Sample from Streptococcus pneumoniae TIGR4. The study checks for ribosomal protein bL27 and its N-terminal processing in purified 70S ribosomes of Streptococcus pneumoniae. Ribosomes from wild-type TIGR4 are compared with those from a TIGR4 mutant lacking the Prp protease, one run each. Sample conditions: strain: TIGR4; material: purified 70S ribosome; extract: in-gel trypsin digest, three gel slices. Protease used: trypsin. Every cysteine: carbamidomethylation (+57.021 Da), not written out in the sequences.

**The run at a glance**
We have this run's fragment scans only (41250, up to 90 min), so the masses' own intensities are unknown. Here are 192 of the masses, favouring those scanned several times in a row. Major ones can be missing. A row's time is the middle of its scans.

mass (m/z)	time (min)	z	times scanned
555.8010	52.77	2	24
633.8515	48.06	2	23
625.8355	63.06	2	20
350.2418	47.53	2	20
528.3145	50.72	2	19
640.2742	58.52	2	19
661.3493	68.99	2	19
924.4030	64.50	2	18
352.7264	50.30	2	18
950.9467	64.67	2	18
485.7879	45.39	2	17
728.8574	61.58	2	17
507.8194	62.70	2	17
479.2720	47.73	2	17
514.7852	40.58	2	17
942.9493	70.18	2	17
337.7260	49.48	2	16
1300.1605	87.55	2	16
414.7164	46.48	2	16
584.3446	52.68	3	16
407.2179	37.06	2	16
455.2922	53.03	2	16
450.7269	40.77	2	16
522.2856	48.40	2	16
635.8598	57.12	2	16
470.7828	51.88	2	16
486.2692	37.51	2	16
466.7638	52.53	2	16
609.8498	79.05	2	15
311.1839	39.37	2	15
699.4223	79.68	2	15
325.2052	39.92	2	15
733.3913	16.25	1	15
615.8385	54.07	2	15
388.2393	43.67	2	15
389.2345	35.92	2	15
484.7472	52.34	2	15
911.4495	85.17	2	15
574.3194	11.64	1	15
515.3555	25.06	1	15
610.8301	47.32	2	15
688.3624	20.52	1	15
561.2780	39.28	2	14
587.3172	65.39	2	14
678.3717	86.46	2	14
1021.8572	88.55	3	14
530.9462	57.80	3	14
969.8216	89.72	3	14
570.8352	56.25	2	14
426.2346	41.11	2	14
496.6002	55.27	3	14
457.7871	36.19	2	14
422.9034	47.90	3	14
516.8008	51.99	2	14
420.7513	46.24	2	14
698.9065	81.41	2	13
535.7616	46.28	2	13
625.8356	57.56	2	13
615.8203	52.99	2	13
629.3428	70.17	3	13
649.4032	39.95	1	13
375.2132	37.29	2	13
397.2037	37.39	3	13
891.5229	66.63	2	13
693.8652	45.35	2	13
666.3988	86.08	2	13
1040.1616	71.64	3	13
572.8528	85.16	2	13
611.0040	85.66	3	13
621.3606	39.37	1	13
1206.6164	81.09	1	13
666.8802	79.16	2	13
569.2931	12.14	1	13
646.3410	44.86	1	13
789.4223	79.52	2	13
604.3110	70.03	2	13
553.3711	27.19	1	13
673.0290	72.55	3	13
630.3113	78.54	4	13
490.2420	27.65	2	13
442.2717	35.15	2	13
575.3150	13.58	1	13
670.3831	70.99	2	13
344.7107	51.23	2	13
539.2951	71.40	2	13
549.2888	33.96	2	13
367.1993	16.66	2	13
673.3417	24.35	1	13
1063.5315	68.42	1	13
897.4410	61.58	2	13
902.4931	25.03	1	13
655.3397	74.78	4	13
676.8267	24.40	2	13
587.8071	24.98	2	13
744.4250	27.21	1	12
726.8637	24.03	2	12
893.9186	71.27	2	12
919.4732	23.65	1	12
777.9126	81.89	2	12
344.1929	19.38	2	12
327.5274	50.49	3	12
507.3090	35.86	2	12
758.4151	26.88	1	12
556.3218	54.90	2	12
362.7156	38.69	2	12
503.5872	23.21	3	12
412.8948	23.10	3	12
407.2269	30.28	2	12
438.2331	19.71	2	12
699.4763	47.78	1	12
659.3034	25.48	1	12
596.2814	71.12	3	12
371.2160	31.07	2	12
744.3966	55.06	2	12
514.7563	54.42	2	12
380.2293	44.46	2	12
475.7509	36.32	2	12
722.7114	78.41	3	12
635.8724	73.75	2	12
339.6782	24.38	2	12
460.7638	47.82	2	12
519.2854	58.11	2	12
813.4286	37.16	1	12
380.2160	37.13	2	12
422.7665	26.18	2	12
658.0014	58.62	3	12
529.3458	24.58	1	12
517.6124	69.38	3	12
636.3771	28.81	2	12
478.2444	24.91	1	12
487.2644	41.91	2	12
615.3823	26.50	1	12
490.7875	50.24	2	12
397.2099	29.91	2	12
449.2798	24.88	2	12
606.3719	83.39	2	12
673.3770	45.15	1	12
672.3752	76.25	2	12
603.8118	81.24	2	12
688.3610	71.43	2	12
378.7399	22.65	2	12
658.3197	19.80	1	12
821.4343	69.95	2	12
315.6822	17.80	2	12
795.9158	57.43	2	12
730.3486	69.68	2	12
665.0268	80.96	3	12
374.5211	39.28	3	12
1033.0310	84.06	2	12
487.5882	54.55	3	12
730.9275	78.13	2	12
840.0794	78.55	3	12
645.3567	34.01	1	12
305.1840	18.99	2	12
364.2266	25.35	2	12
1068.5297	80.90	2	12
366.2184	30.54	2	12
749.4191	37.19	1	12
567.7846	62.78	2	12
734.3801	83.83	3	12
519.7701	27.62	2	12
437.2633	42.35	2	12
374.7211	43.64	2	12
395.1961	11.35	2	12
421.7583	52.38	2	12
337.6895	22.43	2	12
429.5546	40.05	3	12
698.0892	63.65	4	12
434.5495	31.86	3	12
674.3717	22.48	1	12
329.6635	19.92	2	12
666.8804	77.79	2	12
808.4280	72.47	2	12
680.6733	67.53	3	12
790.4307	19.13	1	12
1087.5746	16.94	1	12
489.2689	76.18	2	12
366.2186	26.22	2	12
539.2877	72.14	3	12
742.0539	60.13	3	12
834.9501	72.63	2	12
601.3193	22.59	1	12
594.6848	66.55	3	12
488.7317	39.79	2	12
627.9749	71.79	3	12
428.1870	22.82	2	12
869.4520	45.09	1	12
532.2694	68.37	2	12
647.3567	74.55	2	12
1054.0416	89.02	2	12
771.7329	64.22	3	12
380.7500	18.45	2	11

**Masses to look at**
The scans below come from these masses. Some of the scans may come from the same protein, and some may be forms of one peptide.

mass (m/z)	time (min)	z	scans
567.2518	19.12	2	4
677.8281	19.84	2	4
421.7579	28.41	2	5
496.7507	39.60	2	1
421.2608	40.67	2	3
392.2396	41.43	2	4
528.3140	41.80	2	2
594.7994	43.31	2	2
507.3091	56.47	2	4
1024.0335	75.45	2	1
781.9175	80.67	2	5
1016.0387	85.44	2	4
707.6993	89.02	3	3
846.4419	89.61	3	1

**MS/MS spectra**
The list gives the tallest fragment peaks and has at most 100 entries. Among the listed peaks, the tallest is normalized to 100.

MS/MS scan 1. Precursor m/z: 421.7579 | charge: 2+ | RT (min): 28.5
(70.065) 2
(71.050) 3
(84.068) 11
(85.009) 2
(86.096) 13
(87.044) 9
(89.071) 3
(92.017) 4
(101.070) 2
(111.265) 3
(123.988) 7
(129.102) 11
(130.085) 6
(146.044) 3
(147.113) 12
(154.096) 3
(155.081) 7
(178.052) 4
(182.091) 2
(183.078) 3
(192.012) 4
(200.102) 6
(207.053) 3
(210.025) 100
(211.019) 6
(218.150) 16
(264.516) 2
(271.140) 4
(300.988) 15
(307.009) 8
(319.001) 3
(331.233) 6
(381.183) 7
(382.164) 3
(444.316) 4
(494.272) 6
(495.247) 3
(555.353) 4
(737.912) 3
Peptide: QAAQLIAK (99%)
Protein: ATP-dependent Clp protease, ATP-binding subunit (SP_2194, A0A0H2USJ7)
Peak annotations: y1 147.113, y2 218.150, y3 331.233, y4 444.316, b2 200.102, b3 271.140, y1-H2O 129.102, y1-NH3 130.085, y5-NH3 555.353, b2-H2O 182.091, b2-NH3 183.078, b4-H2O 381.183, b5-H2O 494.272, a1 101.070, immonium L/I 86.096

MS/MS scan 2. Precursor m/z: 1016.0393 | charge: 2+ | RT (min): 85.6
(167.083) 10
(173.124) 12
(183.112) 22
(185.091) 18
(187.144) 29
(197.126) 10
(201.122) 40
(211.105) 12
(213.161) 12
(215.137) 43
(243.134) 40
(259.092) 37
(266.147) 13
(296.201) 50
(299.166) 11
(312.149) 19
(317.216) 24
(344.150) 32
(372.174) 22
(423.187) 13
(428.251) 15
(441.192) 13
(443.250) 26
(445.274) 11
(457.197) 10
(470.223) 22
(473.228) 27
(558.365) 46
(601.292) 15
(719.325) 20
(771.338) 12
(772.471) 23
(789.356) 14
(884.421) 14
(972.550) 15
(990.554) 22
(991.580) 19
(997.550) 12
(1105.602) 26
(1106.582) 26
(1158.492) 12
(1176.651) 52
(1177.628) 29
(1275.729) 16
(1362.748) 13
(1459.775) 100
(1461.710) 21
Peptide: VTIEEPSVADSMTILQGLK (99%)
Protein: ATP-dependent Clp protease, ATP-binding subunit (SP_2194, A0A0H2USJ7)
Peak annotations: y3 317.216, y4 445.274, y5 558.365, y9 990.554, y10 1105.602, y11 1176.651, y13 1362.748, y14 1459.775, b2 201.122, b4 443.250, y4-NH3 428.251, y9-H2O 972.550, b2-H2O 183.112, b3-H2O 296.201, PS-H2O internal 167.083, PS internal 185.091, TI-CO internal 187.144, TI internal 215.137, IE internal 243.134, EE internal 259.092, IEE internal 372.174, PSVAD internal 470.223

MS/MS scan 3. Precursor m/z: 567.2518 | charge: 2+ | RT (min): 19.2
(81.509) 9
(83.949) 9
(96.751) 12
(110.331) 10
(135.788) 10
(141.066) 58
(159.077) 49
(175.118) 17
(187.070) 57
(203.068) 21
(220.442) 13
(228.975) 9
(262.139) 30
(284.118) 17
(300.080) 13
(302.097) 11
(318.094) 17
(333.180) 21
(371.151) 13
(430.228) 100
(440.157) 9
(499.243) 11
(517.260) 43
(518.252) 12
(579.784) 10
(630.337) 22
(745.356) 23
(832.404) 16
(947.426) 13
Peptide: ADDSDLSPADK (99%)
Protein: ATP-dependent Clp protease, ATP-binding subunit (SP_2194, A0A0H2USJ7)
Peak annotations: y2 262.139, y3 333.180, y4 430.228, y5 517.260, y6 630.337, y8 832.404, y9 947.426, b2 187.070, b3 302.097, a2 159.077, DDS-H2O internal 300.080, DDS internal 318.094

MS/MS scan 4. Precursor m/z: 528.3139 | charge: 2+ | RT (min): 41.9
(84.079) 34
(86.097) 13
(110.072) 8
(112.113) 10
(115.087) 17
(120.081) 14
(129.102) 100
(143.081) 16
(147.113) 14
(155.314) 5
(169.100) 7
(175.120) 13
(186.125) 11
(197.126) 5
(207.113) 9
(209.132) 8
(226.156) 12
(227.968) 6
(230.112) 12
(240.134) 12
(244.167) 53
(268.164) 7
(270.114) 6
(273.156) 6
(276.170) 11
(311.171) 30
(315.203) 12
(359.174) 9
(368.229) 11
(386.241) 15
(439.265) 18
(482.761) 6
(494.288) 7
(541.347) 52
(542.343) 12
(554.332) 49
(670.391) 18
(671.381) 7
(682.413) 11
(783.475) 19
Peptide: SGKLEPVIGR (90%)
Protein: ATP-dependent Clp protease, ATP-binding subunit (SP_2194, A0A0H2USJ7)
Peak annotations: y1 175.120, y5 541.347, y6 670.391, y7 783.475, b3 273.156, b4 386.241, b4-H2O 368.229, immonium L/I 86.097

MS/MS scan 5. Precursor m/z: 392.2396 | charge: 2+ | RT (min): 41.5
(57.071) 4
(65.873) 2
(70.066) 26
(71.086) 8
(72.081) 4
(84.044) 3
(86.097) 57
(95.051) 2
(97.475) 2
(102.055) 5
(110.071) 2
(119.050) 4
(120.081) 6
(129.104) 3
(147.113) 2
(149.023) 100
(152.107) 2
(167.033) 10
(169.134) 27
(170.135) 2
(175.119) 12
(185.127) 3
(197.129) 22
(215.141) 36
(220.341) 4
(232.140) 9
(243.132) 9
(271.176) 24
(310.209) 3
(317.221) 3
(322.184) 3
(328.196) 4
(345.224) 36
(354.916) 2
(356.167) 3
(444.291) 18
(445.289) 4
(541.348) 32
Peptide: LEPVIGR (99%)
Protein: ATP-dependent Clp protease, ATP-binding subunit (SP_2194, A0A0H2USJ7)
Peak annotations: y1 175.119, y2 232.140, y3 345.224, y4 444.291, y5 541.348, y5^2 271.176, b2 243.132, y3-NH3 328.196, a2 215.141, PV-CO internal 169.134, PV internal 197.129, immonium P 70.066, immonium V 72.081, immonium E-H2O 84.044, immonium L/I 86.097, immonium E 102.055

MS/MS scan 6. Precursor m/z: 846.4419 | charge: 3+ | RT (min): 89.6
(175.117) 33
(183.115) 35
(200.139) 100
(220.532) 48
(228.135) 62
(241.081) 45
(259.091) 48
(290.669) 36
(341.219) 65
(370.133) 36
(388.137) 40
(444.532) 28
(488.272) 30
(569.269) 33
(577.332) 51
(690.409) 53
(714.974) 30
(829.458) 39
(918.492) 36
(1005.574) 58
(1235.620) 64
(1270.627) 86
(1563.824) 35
Peptide: EEEVPVYKDLVTESDILTTLSR as its M+1 isotope (90%)
Protein: ATP-dependent Clp protease, ATP-binding subunit (SP_2194, A0A0H2USJ7)
Peak annotations: y1 175.117, y5 577.332, y6 690.409, y9 1005.574, b2 259.091, b3 388.137, y16-H2O^2 918.492, b2-H2O 241.081

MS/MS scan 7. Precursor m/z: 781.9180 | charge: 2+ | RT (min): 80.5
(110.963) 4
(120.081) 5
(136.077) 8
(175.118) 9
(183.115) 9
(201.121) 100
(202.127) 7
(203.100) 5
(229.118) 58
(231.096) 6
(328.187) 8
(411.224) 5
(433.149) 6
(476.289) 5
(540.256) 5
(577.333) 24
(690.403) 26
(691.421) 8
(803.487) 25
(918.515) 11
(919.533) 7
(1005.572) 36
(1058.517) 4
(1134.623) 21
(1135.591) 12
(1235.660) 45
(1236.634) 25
Peptide: DLVTESDILTTLSR (99%)
Protein: ATP-dependent Clp protease, ATP-binding subunit (SP_2194, A0A0H2USJ7)
Peak annotations: y1 175.118, y4 476.289, y5 577.333, y6 690.403, y7 803.487, y8 918.515, y9 1005.572, y11 1235.660, b2 229.118, b3 328.187, b4-H2O 411.224, b5-H2O 540.256, a2 201.121, TE internal 231.096

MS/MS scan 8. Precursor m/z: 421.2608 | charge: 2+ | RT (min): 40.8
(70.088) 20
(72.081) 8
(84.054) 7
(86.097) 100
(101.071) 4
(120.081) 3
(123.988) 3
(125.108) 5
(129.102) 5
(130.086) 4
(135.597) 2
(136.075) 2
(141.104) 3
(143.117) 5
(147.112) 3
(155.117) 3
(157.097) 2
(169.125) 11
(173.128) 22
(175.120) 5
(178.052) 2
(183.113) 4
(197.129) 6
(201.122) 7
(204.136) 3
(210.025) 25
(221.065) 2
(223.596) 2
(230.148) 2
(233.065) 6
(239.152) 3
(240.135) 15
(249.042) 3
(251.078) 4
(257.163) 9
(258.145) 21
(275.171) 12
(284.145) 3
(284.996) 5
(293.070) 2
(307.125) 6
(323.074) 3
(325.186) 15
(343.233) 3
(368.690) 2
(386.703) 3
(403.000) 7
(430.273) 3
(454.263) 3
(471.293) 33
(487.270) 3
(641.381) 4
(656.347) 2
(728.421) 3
Peptide: LSGIPVQK (99%)
Protein: ATP-dependent Clp protease, ATP-binding subunit (SP_2194, A0A0H2USJ7)
Peak annotations: y1 147.112, y2 275.171, y4 471.293, y7 728.421, b2 201.122, b3 258.145, y1-H2O 129.102, y1-NH3 130.086, y4-NH3 454.263, b2-H2O 183.113, b3-H2O 240.135, a2 173.128, a3 230.148, PV internal 197.129, PVQ internal 325.186, immonium V 72.081, immonium L/I 86.097, immonium Q 101.071

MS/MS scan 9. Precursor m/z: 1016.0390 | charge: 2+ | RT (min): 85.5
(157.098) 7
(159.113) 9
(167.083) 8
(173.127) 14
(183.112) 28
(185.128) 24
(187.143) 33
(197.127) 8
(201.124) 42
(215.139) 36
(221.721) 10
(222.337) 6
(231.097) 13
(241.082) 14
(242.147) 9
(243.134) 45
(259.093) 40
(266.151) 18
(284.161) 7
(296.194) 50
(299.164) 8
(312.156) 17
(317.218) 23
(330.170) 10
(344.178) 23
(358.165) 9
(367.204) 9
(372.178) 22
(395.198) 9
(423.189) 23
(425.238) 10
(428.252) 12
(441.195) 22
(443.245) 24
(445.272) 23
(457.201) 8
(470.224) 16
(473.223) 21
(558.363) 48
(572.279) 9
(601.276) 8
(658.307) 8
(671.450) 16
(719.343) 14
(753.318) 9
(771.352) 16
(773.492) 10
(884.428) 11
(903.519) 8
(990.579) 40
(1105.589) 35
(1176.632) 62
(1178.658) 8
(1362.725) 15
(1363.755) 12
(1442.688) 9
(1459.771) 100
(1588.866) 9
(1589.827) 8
Same precursor as scan 2 and at about the same time. Shared peaks include that scan's b4, y3, y4, y5, y10, y11, y13 and y14.
Peptide: VTIEEPSVADSMTILQGLK (99%)
Protein: ATP-dependent Clp protease, ATP-binding subunit (SP_2194, A0A0H2USJ7)
Peak annotations: y3 317.218, y4 445.272, y5 558.363, y6 671.450, y8 903.519, y9 990.579, y10 1105.589, y11 1176.632, y13 1362.725, y14 1459.771, b2 201.124, b4 443.245, y4-NH3 428.252, b2-H2O 183.112, b3-H2O 296.194, b4-H2O 425.238, a2 173.127, TI-CO internal 187.143, TI-H2O internal 197.127, TI internal 215.139, EE-CO internal 231.097, EE-H2O internal 241.082, IE internal 243.134, EE internal 259.093, PSV-H2O internal 266.151, PSV internal 284.161, TIE internal 344.178, IEE internal 372.178, PSVAD internal 470.224, TIEE internal 473.223

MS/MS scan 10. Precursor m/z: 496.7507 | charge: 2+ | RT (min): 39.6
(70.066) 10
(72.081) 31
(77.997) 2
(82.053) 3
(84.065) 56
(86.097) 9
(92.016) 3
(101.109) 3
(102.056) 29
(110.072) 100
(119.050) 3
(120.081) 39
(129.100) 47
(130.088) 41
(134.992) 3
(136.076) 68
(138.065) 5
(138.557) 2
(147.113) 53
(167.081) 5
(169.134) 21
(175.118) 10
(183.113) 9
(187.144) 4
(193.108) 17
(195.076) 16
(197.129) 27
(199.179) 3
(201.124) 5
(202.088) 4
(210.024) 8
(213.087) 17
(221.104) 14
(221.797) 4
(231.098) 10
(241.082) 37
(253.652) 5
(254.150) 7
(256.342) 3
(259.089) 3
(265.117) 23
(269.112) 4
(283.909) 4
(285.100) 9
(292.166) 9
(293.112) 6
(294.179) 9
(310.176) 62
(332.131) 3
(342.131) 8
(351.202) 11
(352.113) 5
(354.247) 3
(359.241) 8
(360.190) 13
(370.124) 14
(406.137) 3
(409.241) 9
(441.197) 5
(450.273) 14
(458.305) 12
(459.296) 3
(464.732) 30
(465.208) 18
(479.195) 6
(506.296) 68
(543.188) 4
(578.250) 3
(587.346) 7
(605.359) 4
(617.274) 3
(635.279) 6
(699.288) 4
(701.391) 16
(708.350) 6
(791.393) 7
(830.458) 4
Peptide: EEEVPVYK (99%)
Protein: ATP-dependent Clp protease, ATP-binding subunit (SP_2194, A0A0H2USJ7)
Peak annotations: y1 147.113, y2 310.176, y3 409.241, y4 506.296, y4^2 253.652, y5 605.359, b2 259.089, y1-NH3 130.088, y2-H2O 292.166, b2-H2O 241.082, b3-H2O 370.124, a1 102.056, a2 231.098, PVY internal 360.190, immonium P 70.066, immonium V 72.081, immonium K 101.109, immonium Y 136.076
Looks chimeric with: HM[Oxidation]EEVGFK, charge 2, m/z 496.73; its peaks: b2 285.100, y2 294.179, y3 351.202, y4 450.273, b4 543.188, y6 708.350

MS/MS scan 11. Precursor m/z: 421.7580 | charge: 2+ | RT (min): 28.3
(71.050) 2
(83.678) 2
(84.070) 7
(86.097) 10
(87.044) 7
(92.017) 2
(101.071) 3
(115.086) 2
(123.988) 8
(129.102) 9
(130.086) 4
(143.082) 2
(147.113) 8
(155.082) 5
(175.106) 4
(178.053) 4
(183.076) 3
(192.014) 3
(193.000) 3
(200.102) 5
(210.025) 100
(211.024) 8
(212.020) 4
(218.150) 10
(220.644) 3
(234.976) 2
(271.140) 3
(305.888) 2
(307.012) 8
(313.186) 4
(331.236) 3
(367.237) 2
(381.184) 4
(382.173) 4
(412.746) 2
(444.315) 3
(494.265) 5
Same precursor as scan 1 and at about the same time. Shared peaks include that scan's b2, b3, y1, y2, y3 and y4.
Peptide: QAAQLIAK (99%)
Protein: ATP-dependent Clp protease, ATP-binding subunit (SP_2194, A0A0H2USJ7)
Peak annotations: y1 147.113, y2 218.150, y3 331.236, y4 444.315, b2 200.102, b3 271.140, y1-H2O 129.102, y1-NH3 130.086, b2-NH3 183.076, b4-H2O 381.184, b4-NH3 382.173, b5-H2O 494.265, a1 101.071, parent-H2O^2 412.746, AQL internal 313.186, immonium L/I 86.097

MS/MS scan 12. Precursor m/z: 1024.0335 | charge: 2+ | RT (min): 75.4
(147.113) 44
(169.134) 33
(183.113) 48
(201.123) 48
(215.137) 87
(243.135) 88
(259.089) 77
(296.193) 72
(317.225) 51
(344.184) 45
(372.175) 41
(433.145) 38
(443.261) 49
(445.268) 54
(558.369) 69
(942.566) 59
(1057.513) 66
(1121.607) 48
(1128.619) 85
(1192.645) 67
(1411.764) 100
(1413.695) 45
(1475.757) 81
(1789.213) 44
Compared with scan 2, this peptide measures about 15.99 Da heavier. Recurring here: that scan's b2, b4 and y5. Moved by the same mass: scan 2's y10 to 1121.607, y11 to 1192.645, y14 to 1475.757.
Peptide: VTIEEPSVADSM[Oxidation]TILQGLK (90%)
Protein: ATP-dependent Clp protease, ATP-binding subunit (SP_2194, A0A0H2USJ7)
Peak annotations: y1 147.113, y3 317.225, y5 558.369, y10 1121.607, y11 1192.645, y14 1475.757, b2 201.123, b4 443.261, y9-CH4SO 942.566, b2-H2O 183.113, b3-H2O 296.193, TIE internal 344.184

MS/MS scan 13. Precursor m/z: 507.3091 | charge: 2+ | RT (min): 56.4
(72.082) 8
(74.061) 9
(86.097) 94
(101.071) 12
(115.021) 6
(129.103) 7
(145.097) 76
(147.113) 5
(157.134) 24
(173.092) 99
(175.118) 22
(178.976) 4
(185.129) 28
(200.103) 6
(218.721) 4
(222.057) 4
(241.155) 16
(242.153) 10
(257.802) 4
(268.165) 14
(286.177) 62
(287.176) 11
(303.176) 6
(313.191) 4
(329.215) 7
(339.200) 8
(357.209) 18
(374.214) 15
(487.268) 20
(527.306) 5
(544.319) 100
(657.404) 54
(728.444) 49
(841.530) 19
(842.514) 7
Peptide: TALALGLAQR (99%)
Protein: ATP-dependent Clp protease, ATP-binding subunit (SP_2194, A0A0H2USJ7)
Peak annotations: y1 175.118, y2 303.176, y3 374.214, y5 544.319, y6 657.404, y7 728.444, y8 841.530, b2 173.092, b3 286.177, b4 357.209, b3-H2O 268.165, b4-H2O 339.200, a1 74.061, a2 145.097, AL-CO internal 157.134, AL internal 185.129, AQ internal 200.103, immonium L/I 86.097, immonium Q 101.071

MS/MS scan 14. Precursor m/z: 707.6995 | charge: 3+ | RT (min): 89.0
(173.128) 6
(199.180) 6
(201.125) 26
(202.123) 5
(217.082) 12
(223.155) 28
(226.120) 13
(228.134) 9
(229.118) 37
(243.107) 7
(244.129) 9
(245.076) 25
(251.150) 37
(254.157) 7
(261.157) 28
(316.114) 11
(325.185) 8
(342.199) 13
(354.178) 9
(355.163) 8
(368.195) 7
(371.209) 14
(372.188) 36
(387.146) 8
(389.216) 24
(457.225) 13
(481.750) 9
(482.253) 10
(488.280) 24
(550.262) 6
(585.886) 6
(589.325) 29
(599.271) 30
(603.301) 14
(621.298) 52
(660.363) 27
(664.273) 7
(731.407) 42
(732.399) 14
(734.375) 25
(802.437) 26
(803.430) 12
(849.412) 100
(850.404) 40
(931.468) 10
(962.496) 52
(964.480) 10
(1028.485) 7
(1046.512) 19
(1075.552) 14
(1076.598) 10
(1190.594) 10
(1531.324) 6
Peptide: HLPDSAIDLLDEAAATVQNK (99%)
Protein: ATP-dependent Clp protease, ATP-binding subunit (SP_2194, A0A0H2USJ7)
Peak annotations: y2 261.157, y3 389.216, y4 488.280, y5 589.325, y6 660.363, y7 731.407, y8 802.437, y9 931.468, y10 1046.512, b2 251.150, b5 550.262, b6 621.298, b7 734.375, b8 849.412, b9 962.496, b9^2 481.750, b11 1190.594, y2-NH3 244.129, y3-NH3 372.188, y10-H2O 1028.485, a2 223.155, TV-CO internal 173.128, TV internal 201.125, DE-CO internal 217.082, VQ internal 228.134, ID internal 229.118, QN internal 243.107, DE internal 245.076, DEA internal 316.114, IDL internal 342.199, DLLD internal 457.225, b9^2 isotope 482.253

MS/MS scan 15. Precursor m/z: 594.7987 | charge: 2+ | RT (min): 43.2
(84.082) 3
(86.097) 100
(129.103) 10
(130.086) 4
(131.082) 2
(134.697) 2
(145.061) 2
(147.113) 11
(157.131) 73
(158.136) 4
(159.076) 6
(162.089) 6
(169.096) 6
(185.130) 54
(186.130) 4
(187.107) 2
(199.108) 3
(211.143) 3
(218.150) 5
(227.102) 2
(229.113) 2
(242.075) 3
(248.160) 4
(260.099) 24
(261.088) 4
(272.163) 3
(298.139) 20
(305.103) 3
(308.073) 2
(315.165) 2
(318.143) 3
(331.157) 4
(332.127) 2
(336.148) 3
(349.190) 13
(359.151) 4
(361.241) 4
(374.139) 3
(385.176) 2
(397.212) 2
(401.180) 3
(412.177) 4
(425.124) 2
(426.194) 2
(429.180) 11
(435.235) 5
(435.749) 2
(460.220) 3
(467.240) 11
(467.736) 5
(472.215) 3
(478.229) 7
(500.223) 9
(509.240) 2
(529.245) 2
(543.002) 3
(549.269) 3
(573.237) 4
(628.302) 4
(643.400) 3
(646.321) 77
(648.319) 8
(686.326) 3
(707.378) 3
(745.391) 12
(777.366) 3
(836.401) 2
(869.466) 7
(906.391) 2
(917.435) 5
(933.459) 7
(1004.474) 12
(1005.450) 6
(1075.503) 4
Peptide: IASGDVPAEMAK (99%)
Protein: ATP-dependent Clp protease, ATP-binding subunit (SP_2194, A0A0H2USJ7)
Peak annotations: y1 147.113, y2 218.150, y3 349.190, y4 478.229, y5 549.269, y6 646.321, y7 745.391, y9 917.435, y10 1004.474, y11 1075.503, b2 185.130, b3 272.163, y1-H2O 129.103, y1-NH3 130.086, y4-H2O 460.220, y6-H2O 628.302, y11-H2O^2 529.245, b5-H2O 426.194, a2 157.131, AS-CO internal 131.082, SG internal 145.061, AS internal 159.076, PA internal 169.096, EM internal 261.088, PAE internal 298.139, AEM internal 332.127, PAEM internal 429.180, immonium K-NH3 84.082, immonium L/I 86.097, a2 isotope 158.136

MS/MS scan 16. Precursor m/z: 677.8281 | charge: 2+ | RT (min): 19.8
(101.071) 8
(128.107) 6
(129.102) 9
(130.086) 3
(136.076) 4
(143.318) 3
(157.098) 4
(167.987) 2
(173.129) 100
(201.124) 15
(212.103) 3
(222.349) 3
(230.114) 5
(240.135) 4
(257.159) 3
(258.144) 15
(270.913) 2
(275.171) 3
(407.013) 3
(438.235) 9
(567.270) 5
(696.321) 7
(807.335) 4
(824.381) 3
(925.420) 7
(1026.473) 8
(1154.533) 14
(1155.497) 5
Peptide: TVGATTQEEYQK (99%)
Protein: ATP-dependent Clp protease, ATP-binding subunit (SP_2194, A0A0H2USJ7)
Peak annotations: y2 275.171, y3 438.235, y4 567.270, y5 696.321, y6 824.381, y7 925.420, y8 1026.473, y10 1154.533, b2 201.124, b3 258.144, y1-H2O 129.102, y1-NH3 130.086, y2-H2O 257.159, b3-H2O 240.135, a2 173.129, VG internal 157.098, TQ-H2O internal 212.103, TQ internal 230.114, immonium Q 101.071, immonium Y 136.076

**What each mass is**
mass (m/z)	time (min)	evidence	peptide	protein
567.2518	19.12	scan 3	ADDSDLSPADK	ATP-dependent Clp protease, ATP-binding subunit (A0A0H2USJ7)
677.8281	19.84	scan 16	TVGATTQEEYQK	ATP-dependent Clp protease, ATP-binding subunit (A0A0H2USJ7)
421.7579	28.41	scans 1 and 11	QAAQLIAK	ATP-dependent Clp protease, ATP-binding subunit (A0A0H2USJ7)
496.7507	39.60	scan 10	EEEVPVYK	ATP-dependent Clp protease, ATP-binding subunit (A0A0H2USJ7)
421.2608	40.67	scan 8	LSGIPVQK	ATP-dependent Clp protease, ATP-binding subunit (A0A0H2USJ7)
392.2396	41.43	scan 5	LEPVIGR	ATP-dependent Clp protease, ATP-binding subunit (A0A0H2USJ7)
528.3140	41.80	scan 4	SGKLEPVIGR	ATP-dependent Clp protease, ATP-binding subunit (A0A0H2USJ7)
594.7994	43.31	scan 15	IASGDVPAEMAK	ATP-dependent Clp protease, ATP-binding subunit (A0A0H2USJ7)
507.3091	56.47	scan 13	TALALGLAQR	ATP-dependent Clp protease, ATP-binding subunit (A0A0H2USJ7)
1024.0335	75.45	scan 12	VTIEEPSVADSM[Oxidation]TILQGLK	ATP-dependent Clp protease, ATP-binding subunit (A0A0H2USJ7)
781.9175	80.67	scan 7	DLVTESDILTTLSR	ATP-dependent Clp protease, ATP-binding subunit (A0A0H2USJ7)
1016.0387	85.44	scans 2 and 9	VTIEEPSVADSMTILQGLK	ATP-dependent Clp protease, ATP-binding subunit (A0A0H2USJ7)
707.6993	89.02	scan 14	HLPDSAIDLLDEAAATVQNK	ATP-dependent Clp protease, ATP-binding subunit (A0A0H2USJ7)
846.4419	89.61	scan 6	EEEVPVYKDLVTESDILTTLSR as its M+1 isotope	ATP-dependent Clp protease, ATP-binding subunit (A0A0H2USJ7)

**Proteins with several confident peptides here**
- Scans 1, 2, 3, 4, 5, 6, 7, 8, 9, 10, 11, 12, 13, 14, 15 and 16: 13 peptides of ATP-dependent Clp protease, ATP-binding subunit (SP_2194, A0A0H2USJ7). These scans cover residues 202-211, 241-262, 338-349, 364-382, 413-432, 438-448 and 457-494 of its 810 residues.